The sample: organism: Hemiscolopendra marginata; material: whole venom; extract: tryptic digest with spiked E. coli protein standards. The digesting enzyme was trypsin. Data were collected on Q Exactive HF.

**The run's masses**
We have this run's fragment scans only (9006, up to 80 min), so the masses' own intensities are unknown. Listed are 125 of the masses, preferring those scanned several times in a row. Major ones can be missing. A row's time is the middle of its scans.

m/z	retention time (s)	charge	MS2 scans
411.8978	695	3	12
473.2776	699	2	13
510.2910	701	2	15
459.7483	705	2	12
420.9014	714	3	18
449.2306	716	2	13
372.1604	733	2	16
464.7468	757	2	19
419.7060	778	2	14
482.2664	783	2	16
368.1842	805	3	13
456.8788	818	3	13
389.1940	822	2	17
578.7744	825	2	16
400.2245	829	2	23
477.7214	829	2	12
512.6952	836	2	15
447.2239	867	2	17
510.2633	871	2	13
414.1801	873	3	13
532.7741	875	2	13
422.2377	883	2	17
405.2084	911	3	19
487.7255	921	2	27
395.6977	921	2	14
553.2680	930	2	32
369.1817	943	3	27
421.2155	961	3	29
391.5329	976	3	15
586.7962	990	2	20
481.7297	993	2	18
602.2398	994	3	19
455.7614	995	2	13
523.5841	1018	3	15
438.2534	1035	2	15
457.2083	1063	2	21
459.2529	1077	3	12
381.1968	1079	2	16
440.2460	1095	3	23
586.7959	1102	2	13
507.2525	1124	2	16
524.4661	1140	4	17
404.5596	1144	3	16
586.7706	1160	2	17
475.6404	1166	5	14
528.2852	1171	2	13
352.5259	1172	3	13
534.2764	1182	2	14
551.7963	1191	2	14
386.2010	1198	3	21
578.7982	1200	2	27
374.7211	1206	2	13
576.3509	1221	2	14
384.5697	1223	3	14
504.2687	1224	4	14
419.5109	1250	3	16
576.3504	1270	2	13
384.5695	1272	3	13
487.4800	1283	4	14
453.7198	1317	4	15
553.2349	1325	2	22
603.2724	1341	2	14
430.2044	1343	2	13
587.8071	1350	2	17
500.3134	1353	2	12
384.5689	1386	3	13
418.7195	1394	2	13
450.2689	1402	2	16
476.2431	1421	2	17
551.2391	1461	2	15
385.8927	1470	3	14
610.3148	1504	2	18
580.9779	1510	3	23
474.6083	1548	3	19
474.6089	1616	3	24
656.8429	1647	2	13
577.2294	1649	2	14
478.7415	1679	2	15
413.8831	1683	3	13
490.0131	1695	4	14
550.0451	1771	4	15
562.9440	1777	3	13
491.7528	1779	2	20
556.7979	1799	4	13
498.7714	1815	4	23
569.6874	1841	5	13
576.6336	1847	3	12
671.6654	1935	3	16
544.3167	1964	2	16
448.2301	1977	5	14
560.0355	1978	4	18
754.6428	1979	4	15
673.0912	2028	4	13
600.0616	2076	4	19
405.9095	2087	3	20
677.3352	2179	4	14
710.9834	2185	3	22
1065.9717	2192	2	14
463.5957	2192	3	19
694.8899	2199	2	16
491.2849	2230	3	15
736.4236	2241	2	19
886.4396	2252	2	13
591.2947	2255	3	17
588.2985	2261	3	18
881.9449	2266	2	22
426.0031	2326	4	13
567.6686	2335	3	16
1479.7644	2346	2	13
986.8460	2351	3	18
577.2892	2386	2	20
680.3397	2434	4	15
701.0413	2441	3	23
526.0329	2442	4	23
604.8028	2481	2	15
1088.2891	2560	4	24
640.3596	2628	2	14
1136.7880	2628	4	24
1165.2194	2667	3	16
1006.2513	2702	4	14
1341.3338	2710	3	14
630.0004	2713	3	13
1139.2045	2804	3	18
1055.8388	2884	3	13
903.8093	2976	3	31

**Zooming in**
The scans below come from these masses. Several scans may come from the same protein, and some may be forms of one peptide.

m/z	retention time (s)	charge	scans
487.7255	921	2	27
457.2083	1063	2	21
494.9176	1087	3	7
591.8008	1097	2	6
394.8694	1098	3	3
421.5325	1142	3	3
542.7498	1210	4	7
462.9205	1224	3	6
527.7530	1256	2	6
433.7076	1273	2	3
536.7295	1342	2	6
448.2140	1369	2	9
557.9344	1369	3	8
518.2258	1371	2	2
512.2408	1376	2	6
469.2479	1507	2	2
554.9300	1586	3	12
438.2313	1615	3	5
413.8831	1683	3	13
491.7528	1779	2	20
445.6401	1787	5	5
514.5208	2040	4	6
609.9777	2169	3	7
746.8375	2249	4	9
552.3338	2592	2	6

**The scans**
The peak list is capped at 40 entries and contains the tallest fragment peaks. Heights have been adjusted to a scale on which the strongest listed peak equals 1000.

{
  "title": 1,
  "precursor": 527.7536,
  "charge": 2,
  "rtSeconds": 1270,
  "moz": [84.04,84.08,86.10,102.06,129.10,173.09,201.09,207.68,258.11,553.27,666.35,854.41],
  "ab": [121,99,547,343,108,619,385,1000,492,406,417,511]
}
Possible identities:
- AEGMLYTNR [0.99]
Protein: SLPTX10 (A0A646QF41, Hemiscolopendra marginata)
Interpreted peaks:
| m/z | ion |
|---|---|
| 553.27 | y4 |
| 666.35 | y5 |
| 854.41 | y7 |
| 201.09 | b2 |
| 258.11 | b3 |
| 173.09 | a2 |
| 84.04 | imm(E-18) |
| 86.10 | imm(L/I) |
| 102.06 | imm(E) |

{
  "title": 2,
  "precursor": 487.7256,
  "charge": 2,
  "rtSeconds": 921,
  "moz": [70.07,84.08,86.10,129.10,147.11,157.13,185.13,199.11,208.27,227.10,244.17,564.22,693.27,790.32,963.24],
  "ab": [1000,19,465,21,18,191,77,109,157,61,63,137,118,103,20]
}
Possible identities:
- LAPEC[+57.0215]C[+57.0215]PK [0.99]
Protein: SLPTX10 (A0A646QF41, Hemiscolopendra marginata)
Interpreted peaks:
| m/z | ion |
|---|---|
| 147.11 | y1 |
| 244.17 | y2 |
| 564.22 | y4 |
| 693.27 | y5 |
| 790.32 | y6 |
| 185.13 | b2 |
| 129.10 | y1-18 |
| 157.13 | a2 |
| 199.11 | PE-28 internal |
| 227.10 | PE internal |
| 70.07 | imm(P) |
| 84.08 | imm(K-17) |
| 86.10 | imm(L/I) |

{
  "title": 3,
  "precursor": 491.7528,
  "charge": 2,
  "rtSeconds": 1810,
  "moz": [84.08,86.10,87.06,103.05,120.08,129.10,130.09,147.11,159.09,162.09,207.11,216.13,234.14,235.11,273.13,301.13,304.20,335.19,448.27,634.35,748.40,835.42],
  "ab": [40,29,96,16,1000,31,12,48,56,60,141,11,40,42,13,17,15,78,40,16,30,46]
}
Possible identities:
- FSNWLTSK [0.99]
Protein: Venom protein (A0A646QF75, Hemiscolopendra marginata)
Interpreted peaks:
| m/z | ion |
|---|---|
| 147.11 | y1 |
| 234.14 | y2 |
| 335.19 | y3 |
| 448.27 | y4 |
| 634.35 | y5 |
| 748.40 | y6 |
| 835.42 | y7 |
| 235.11 | b2 |
| 129.10 | y1-18 |
| 130.09 | y1-17 |
| 216.13 | y2-18 |
| 207.11 | a2 |
| 273.13 | NW-28 internal |
| 301.13 | NW internal |
| 84.08 | imm(K-17) |
| 86.10 | imm(L/I) |
| 87.06 | imm(N) |
| 120.08 | imm(F) |
| 159.09 | imm(W) |

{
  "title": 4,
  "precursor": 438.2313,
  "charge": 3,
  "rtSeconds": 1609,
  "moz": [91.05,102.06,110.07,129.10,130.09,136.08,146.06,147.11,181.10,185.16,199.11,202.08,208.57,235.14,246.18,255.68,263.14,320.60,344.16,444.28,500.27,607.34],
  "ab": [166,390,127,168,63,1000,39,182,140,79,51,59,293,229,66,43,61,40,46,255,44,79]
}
Possible identities:
- VYSNIEYPTVK [0.99]
Protein: Venom protein (A0A646QF75, Hemiscolopendra marginata)
Interpreted peaks:
| m/z | ion |
|---|---|
| 147.11 | y1 |
| 246.18 | y2 |
| 444.28 | y4 |
| 607.34 | y5 |
| 263.14 | b2 |
| 129.10 | y1-18 |
| 130.09 | y1-17 |
| 235.14 | a2 |
| 181.10 | PT-18 internal |
| 199.11 | PT internal |
| 202.08 | SN internal |
| 102.06 | imm(E) |
| 136.08 | imm(Y) |

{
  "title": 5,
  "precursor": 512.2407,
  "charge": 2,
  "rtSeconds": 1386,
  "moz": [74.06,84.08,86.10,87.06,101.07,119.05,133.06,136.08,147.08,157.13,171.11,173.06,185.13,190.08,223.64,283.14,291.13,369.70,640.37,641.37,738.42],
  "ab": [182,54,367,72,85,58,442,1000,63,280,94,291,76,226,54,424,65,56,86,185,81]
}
Possible identities: no confident match

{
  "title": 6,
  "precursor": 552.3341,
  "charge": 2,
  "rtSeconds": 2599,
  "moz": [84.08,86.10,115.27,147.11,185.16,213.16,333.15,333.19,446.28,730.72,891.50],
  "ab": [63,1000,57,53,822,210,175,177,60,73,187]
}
Possible identities:
- VLANFILWK [0.99]
Protein: Neprilysin (A0A646QFK0, Hemiscolopendra marginata)
Interpreted peaks:
| m/z | ion |
|---|---|
| 147.11 | y1 |
| 333.19 | y2 |
| 446.28 | y3 |
| 891.50 | y7 |
| 213.16 | b2 |
| 185.16 | a2 |
| 333.15 | ANF internal |
| 84.08 | imm(K-17) |
| 86.10 | imm(L/I) |

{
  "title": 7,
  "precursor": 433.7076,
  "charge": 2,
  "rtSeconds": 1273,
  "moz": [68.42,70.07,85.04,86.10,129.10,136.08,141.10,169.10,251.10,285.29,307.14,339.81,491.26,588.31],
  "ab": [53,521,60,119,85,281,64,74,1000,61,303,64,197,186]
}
Possible identities:
- DYPALC[+57.0215]K [0.98]
Protein: Cysteine-rich venom protein (A0A646QGS6, Hemiscolopendra marginata)
Interpreted peaks:
| m/z | ion |
|---|---|
| 307.14 | y2 |
| 491.26 | y4 |
| 588.31 | y5 |
| 129.10 | y1-18 |
| 251.10 | a2 |
| 141.10 | PA-28 internal |
| 169.10 | PA internal |
| 70.07 | imm(P) |
| 86.10 | imm(L/I) |
| 136.08 | imm(Y) |

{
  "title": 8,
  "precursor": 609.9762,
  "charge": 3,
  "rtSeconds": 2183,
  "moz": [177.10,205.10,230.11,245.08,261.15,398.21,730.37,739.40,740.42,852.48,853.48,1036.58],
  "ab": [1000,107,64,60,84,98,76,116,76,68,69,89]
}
Possible identities:
- GFDENTQALILDLHNK [0.90]
Protein: Cysteine-rich venom protein (A0A646QGS6, Hemiscolopendra marginata)
Interpreted peaks:
| m/z | ion |
|---|---|
| 261.15 | y2 |
| 398.21 | y3 |
| 739.40 | y6 |
| 205.10 | b2 |
| 177.10 | a2 |
| 230.11 | TQ internal |
| 245.08 | DE internal |

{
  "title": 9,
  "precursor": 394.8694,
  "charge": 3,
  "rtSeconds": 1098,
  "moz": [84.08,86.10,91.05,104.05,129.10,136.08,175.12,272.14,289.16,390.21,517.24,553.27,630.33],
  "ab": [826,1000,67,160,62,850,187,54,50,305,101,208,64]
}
Possible identities:
- KAEGMLYTNR [0.99]
Protein: SLPTX10 (A0A646QF41, Hemiscolopendra marginata)
Interpreted peaks:
| m/z | ion |
|---|---|
| 175.12 | y1 |
| 289.16 | y2 |
| 390.21 | y3 |
| 553.27 | y4 |
| 517.24 | b5 |
| 630.33 | b6 |
| 272.14 | y2-17 |
| 84.08 | imm(K-17) |
| 86.10 | imm(L/I) |
| 104.05 | imm(M) |
| 136.08 | imm(Y) |

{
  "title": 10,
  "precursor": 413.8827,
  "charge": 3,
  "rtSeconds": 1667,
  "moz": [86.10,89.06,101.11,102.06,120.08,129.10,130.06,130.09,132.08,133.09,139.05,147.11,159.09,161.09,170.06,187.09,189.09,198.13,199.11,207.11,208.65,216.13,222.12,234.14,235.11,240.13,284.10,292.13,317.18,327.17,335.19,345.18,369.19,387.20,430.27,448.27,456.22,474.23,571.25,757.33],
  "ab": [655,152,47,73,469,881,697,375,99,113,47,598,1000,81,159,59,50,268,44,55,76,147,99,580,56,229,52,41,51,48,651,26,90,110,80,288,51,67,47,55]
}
Relative to scan 3, the neutral mass is about 257.14 Da heavier. The peaks in common include that scan's y1, y2, y3 and y4.
Possible identities:
- EKFSNWLTSK [0.90]
Protein: Venom protein (A0A646QF75, Hemiscolopendra marginata)
Interpreted peaks:
| m/z | ion |
|---|---|
| 147.11 | y1 |
| 234.14 | y2 |
| 335.19 | y3 |
| 448.27 | y4 |
| 129.10 | y1-18 |
| 130.09 | y1-17 |
| 216.13 | y2-18 |
| 317.18 | y3-18 |
| 430.27 | y4-18 |
| 240.13 | b2-18 |
| 387.20 | b3-18 |
| 474.23 | b4-18 |
| 102.06 | a1 |
| 161.09 | TS-28 internal |
| 189.09 | TS internal |
| 207.11 | FS-28 internal |
| 235.11 | FS internal |
| 86.10 | imm(L/I) |
| 101.11 | imm(K) |
| 120.08 | imm(F) |
| 159.09 | imm(W) |

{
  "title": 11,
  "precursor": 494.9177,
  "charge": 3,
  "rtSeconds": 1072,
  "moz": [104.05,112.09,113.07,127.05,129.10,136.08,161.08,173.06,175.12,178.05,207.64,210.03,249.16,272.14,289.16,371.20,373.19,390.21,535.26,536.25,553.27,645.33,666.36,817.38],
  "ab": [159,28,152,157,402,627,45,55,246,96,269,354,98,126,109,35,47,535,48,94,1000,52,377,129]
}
Relative to scan 9, this peptide measures about 300.14 Da heavier. Recurring here: that scan's y1, y2, y3 and y4. Moved by the same mass: scan 9's b5 to 817.38 (b8 here).
Possible identities:
- GDKKAEGMLYTNR [0.99]
Protein: SLPTX10 (A0A646QF41, Hemiscolopendra marginata)
Interpreted peaks:
| m/z | ion |
|---|---|
| 175.12 | y1 |
| 289.16 | y2 |
| 390.21 | y3 |
| 553.27 | y4 |
| 666.36 | y5 |
| 173.06 | b2 |
| 817.38 | b8 |
| 272.14 | y2-17 |
| 373.19 | y3-17 |
| 535.26 | y4-18 |
| 536.25 | y4-17 |
| 104.05 | imm(M) |
| 112.09 | imm(R-17) |
| 136.08 | imm(Y) |

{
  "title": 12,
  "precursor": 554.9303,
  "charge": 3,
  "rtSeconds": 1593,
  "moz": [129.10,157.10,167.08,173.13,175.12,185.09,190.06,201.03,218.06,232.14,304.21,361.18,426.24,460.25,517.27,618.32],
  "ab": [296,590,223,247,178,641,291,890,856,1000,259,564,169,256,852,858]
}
Possible identities:
- GC[+57.0215]PSIQSDSLTGVEGR [0.90]
Protein: Venom protein (A0A646QF75, Hemiscolopendra marginata)
Interpreted peaks:
| m/z | ion |
|---|---|
| 175.12 | y1 |
| 232.14 | y2 |
| 361.18 | y3 |
| 460.25 | y4 |
| 517.27 | y5 |
| 618.32 | y6 |
| 218.06 | b2 |
| 190.06 | a2 |
| 129.10 | GV-28 internal |
| 157.10 | GV internal |
| 167.08 | PS-18 internal |
| 185.09 | PS internal |
| 426.24 | PSIQ internal |

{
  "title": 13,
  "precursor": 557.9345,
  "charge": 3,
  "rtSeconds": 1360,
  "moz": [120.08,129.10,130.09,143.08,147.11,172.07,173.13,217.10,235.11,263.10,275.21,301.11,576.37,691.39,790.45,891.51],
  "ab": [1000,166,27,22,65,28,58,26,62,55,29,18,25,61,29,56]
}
Possible identities:
- FDNGESMTVDSTIKK [0.99]
Protein: Venom protein (A0A646QF75, Hemiscolopendra marginata)
Interpreted peaks:
| m/z | ion |
|---|---|
| 147.11 | y1 |
| 275.21 | y2 |
| 576.37 | y5 |
| 691.39 | y6 |
| 790.45 | y7 |
| 891.51 | y8 |
| 263.10 | b2 |
| 129.10 | y1-18 |
| 130.09 | y1-17 |
| 235.11 | a2 |
| 172.07 | NG internal |
| 301.11 | NGE internal |
| 120.08 | imm(F) |

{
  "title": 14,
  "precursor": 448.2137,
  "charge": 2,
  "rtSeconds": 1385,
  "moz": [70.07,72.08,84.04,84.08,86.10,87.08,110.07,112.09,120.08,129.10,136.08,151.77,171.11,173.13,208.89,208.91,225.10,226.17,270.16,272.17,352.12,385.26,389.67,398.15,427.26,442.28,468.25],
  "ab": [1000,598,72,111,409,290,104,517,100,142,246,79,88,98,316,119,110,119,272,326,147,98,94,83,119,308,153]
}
Possible identities: unidentified

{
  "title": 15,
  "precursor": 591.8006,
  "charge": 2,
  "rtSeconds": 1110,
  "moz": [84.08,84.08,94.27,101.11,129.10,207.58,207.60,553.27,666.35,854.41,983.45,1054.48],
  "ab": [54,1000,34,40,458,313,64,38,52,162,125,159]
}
Against scan 1, this peptide measures about 128.09 Da heavier. The peaks in common include that scan's y4, y5 and y7.
Possible identities:
- KAEGMLYTNR [0.99]
Protein: SLPTX10 (A0A646QF41, Hemiscolopendra marginata)
Interpreted peaks:
| m/z | ion |
|---|---|
| 553.27 | y4 |
| 666.35 | y5 |
| 854.41 | y7 |
| 983.45 | y8 |
| 1054.48 | y9 |
| 101.11 | a1 |
| 84.08 | imm(K-17) |

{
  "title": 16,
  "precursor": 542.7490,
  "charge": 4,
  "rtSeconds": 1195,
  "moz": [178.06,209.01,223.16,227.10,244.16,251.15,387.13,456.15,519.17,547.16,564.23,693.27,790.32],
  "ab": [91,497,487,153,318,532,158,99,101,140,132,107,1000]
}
Possible identities:
- HLENNRC[+57.0215]NQVLPEC[+57.0215]C[+57.0215]PK [0.90]
Protein: SLPTX10 (A0A646QDC3, Hemiscolopendra marginata)
Interpreted peaks:
| m/z | ion |
|---|---|
| 244.16 | y2 |
| 564.23 | y4 |
| 693.27 | y5 |
| 790.32 | y6 |
| 251.15 | b2 |
| 223.16 | a2 |
| 227.10 | PE internal |
| 387.13 | PEC[+57.0215] internal |
| 547.16 | PEC[+57.0215]C[+57.0215] internal |

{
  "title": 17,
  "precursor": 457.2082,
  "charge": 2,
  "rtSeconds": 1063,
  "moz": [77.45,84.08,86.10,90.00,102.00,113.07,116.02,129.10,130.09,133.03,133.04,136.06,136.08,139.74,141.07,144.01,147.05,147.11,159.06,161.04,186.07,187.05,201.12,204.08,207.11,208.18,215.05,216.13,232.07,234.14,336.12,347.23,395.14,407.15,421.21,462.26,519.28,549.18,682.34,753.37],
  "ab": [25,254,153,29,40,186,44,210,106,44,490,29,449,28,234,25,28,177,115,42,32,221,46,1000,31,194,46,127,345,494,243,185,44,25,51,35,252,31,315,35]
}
Possible identities:
- C[+57.0215]AYGDISK [0.99]
Protein: Venom protein (A0A646QF75, Hemiscolopendra marginata)
Interpreted peaks:
| m/z | ion |
|---|---|
| 147.11 | y1 |
| 234.14 | y2 |
| 347.23 | y3 |
| 462.26 | y4 |
| 519.28 | y5 |
| 682.34 | y6 |
| 753.37 | y7 |
| 232.07 | b2 |
| 395.14 | b3 |
| 129.10 | y1-18 |
| 130.09 | y1-17 |
| 216.13 | y2-18 |
| 549.18 | b5-18 |
| 133.04 | a1 |
| 204.08 | a2 |
| 201.12 | IS internal |
| 336.12 | YGD internal |
| 407.15 | AYGD internal |
| 84.08 | imm(K-17) |
| 86.10 | imm(L/I) |
| 136.08 | imm(Y) |

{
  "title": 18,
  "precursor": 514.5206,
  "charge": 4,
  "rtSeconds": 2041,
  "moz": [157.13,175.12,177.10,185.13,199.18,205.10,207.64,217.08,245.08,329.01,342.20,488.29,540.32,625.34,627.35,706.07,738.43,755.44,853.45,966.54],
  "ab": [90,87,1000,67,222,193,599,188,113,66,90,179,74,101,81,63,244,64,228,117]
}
Compared with scan 8, this peptide measures about 227.15 Da heavier. Recurring here: that scan's b2. Moved by the same mass: scan 8's y2 to 488.29 (y4 here), y3 to 625.34 (y5 here), y6 to 966.54 (y8 here).
Possible identities:
- GFDENTQALILDLHNKAR [0.90]
Protein: Cysteine-rich venom protein (A0A646QGS6, Hemiscolopendra marginata)
Interpreted peaks:
| m/z | ion |
|---|---|
| 175.12 | y1 |
| 488.29 | y4 |
| 625.34 | y5 |
| 738.43 | y6 |
| 853.45 | y7 |
| 966.54 | y8 |
| 540.32 | y9^2 |
| 205.10 | b2 |
| 177.10 | a2 |
| 157.13 | AL-28 internal |
| 185.13 | AL internal |
| 217.08 | DE-28 internal |
| 245.08 | DE internal |
| 342.20 | ILD internal |

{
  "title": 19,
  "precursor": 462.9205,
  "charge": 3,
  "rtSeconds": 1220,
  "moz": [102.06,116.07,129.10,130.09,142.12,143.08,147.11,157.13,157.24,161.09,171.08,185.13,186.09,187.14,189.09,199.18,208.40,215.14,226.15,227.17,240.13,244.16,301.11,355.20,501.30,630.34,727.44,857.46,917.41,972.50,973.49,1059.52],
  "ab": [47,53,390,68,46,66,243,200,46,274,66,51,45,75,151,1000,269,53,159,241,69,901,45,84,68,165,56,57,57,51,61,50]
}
Possible identities:
- LLTSDNIEKEPK [0.99]
Protein: Neprilysin (A0A646QFK0, Hemiscolopendra marginata)
Interpreted peaks:
| m/z | ion |
|---|---|
| 147.11 | y1 |
| 244.16 | y2 |
| 501.30 | y4 |
| 630.34 | y5 |
| 857.46 | y7 |
| 972.50 | y8 |
| 1059.52 | y9 |
| 227.17 | b2 |
| 129.10 | y1-18 |
| 130.09 | y1-17 |
| 226.15 | y2-18 |
| 355.20 | y3-18 |
| 199.18 | a2 |
| 161.09 | TS-28 internal |
| 171.08 | TS-18 internal |
| 187.14 | LT-28 internal |
| 189.09 | TS internal |
| 215.14 | LT internal |
| 102.06 | imm(E) |

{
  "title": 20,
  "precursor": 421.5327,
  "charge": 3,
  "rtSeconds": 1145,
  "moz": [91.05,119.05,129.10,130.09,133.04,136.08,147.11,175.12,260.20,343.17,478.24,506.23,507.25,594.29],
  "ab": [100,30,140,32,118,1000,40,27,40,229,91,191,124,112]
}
Possible identities:
- ARDYYSSC[+57.0215]LK [0.99]
Protein: Neprilysin (A0A646QFK0, Hemiscolopendra marginata)
Interpreted peaks:
| m/z | ion |
|---|---|
| 147.11 | y1 |
| 260.20 | y2 |
| 594.29 | y5 |
| 343.17 | b3 |
| 506.23 | b4 |
| 129.10 | y1-18 |
| 130.09 | y1-17 |
| 478.24 | a4 |
| 133.04 | imm(C(cam)) |
| 136.08 | imm(Y) |

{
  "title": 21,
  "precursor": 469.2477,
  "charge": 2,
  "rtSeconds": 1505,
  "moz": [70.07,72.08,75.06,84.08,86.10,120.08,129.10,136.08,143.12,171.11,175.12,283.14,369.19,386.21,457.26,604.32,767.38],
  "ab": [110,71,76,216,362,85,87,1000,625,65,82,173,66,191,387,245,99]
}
Possible identities:
- GIYFAPNR [0.99]
Protein: Neprilysin (A0A646QFK0, Hemiscolopendra marginata)
Interpreted peaks:
| m/z | ion |
|---|---|
| 175.12 | y1 |
| 386.21 | y3 |
| 604.32 | y5 |
| 767.38 | y6 |
| 171.11 | b2 |
| 369.19 | y3-17 |
| 143.12 | a2 |
| 70.07 | imm(P) |
| 86.10 | imm(L/I) |
| 120.08 | imm(F) |
| 136.08 | imm(Y) |

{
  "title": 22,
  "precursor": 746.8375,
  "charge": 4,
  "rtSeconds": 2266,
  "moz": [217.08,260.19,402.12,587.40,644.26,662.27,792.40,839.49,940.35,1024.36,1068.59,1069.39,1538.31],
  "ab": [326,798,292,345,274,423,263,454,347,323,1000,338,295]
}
Possible identities:
- ESDGKYYDEWENDDGITQHDITLLK [0.60]
Protein: Venom protein (A0A646QF75, Hemiscolopendra marginata), if the peptide is right
Interpreted peaks:
| m/z | ion |
|---|---|
| 260.19 | y2 |
| 587.40 | y5 |
| 839.49 | y7 |
| 1068.59 | y9 |
| 217.08 | b2 |
| 662.27 | b6-18 |
| 940.35 | b8-18 |
| 1069.39 | b9-18 |
| 402.12 | NDDG internal |

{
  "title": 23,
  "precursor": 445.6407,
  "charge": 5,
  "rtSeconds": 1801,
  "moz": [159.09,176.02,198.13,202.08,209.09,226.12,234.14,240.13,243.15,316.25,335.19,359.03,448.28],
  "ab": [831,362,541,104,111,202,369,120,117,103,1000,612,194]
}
Against scan 10, this peptide measures about 984.54 Da heavier. Recurring here: scan 10's y2, y3 and y4.
Possible identities:
- NKQTSNAIKEKFSNWLTSK [0.60]
Protein: Venom protein (A0A646QF75, Hemiscolopendra marginata), if the peptide is right
Interpreted peaks:
| m/z | ion |
|---|---|
| 234.14 | y2 |
| 335.19 | y3 |
| 448.28 | y4 |
| 243.15 | b2 |
| 226.12 | b2-17 |
| 202.08 | SN internal |
| 159.09 | imm(W) |

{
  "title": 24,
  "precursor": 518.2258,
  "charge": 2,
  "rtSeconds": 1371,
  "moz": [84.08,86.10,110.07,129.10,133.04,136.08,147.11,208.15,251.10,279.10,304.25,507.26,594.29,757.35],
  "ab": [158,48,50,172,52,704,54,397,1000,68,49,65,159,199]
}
Against scan 20, the neutral mass is about 227.14 Da lighter. The peaks in common include that scan's y1 and y5. Shifted by that mass: scan 20's b4 to 279.10 (b2 here).
Possible identities:
- DYYSSC[+57.0215]LK [0.99]
Protein: Neprilysin (A0A646QFK0, Hemiscolopendra marginata)
Interpreted peaks:
| m/z | ion |
|---|---|
| 147.11 | y1 |
| 507.26 | y4 |
| 594.29 | y5 |
| 757.35 | y6 |
| 279.10 | b2 |
| 129.10 | y1-18 |
| 251.10 | a2 |
| 84.08 | imm(K-17) |
| 86.10 | imm(L/I) |
| 133.04 | imm(C(cam)) |
| 136.08 | imm(Y) |

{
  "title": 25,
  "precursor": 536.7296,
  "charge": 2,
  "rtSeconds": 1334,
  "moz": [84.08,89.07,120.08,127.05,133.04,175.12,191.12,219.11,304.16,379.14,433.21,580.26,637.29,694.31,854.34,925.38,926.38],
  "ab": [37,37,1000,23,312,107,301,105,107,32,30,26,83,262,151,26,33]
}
Possible identities:
- FAC[+57.0215]GGFEER [0.99]
Protein: Neprilysin (A0A646QFK0, Hemiscolopendra marginata)
Interpreted peaks:
| m/z | ion |
|---|---|
| 175.12 | y1 |
| 304.16 | y2 |
| 433.21 | y3 |
| 637.29 | y5 |
| 694.31 | y6 |
| 854.34 | y7 |
| 925.38 | y8 |
| 219.11 | b2 |
| 379.14 | b3 |
| 191.12 | a2 |
| 120.08 | imm(F) |
| 133.04 | imm(C(cam)) |

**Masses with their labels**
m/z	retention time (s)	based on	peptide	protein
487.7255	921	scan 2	LAPEC[+57.0215]C[+57.0215]PK	SLPTX10 (A0A646QF41)
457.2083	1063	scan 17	C[+57.0215]AYGDISK	Venom protein (A0A646QF75)
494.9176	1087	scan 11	GDKKAEGMLYTNR	SLPTX10 (A0A646QF41)
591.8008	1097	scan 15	KAEGMLYTNR	SLPTX10 (A0A646QF41)
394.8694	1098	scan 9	KAEGMLYTNR	SLPTX10 (A0A646QF41)
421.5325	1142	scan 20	ARDYYSSC[+57.0215]LK	Neprilysin (A0A646QFK0)
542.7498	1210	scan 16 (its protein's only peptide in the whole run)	HLENNRC[+57.0215]NQVLPEC[+57.0215]C[+57.0215]PK	SLPTX10 (A0A646QDC3) (rests on one peptide)
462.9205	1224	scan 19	LLTSDNIEKEPK	Neprilysin (A0A646QFK0)
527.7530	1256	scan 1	AEGMLYTNR	SLPTX10 (A0A646QF41)
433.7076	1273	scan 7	DYPALC[+57.0215]K	Cysteine-rich venom protein (A0A646QGS6)
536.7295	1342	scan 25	FAC[+57.0215]GGFEER	Neprilysin (A0A646QFK0)
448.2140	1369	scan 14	unknown	-
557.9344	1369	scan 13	FDNGESMTVDSTIKK	Venom protein (A0A646QF75)
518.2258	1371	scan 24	DYYSSC[+57.0215]LK	Neprilysin (A0A646QFK0)
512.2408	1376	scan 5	unknown	-
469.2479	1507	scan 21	GIYFAPNR	Neprilysin (A0A646QFK0)
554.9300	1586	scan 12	GC[+57.0215]PSIQSDSLTGVEGR	Venom protein (A0A646QF75)
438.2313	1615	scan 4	VYSNIEYPTVK	Venom protein (A0A646QF75)
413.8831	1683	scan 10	EKFSNWLTSK	Venom protein (A0A646QF75)
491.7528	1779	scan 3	FSNWLTSK	Venom protein (A0A646QF75)
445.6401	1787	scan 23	NKQTSNAIKEKFSNWLTSK (uncertain)	Venom protein (A0A646QF75), if the peptide is right
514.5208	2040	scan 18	GFDENTQALILDLHNKAR	Cysteine-rich venom protein (A0A646QGS6)
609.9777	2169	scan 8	GFDENTQALILDLHNK	Cysteine-rich venom protein (A0A646QGS6)
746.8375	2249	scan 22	ESDGKYYDEWENDDGITQHDITLLK (uncertain)	Venom protein (A0A646QF75), if the peptide is right
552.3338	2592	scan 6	VLANFILWK	Neprilysin (A0A646QFK0)

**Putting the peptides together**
- Scans 1, 2, 9, 11 and 15: 4 peptides of SLPTX10 (A0A646QF41, Hemiscolopendra marginata). These scans cover residues 38-50 and 66-73 of its 80 residues.
- Scans 3, 4, 10, 12, 13 and 17: 6 peptides of Venom protein (A0A646QF75, Hemiscolopendra marginata). These scans cover residues 20-35, 39-57, 70-84 and 147-156 of its 171 residues. Scans 22 and 23 may belong here too.
- Scans 6, 19, 20, 21, 24 and 25: 6 peptides of Neprilysin (A0A646QFK0, Hemiscolopendra marginata). These scans cover residues 75-83, 108-119, 124-133, 333-341 and 532-539 of its 717 residues.
- Scans 7, 8 and 18: 3 peptides of Cysteine-rich venom protein (A0A646QGS6, Hemiscolopendra marginata). These scans cover residues 30-47 and 204-210 of its 210 residues.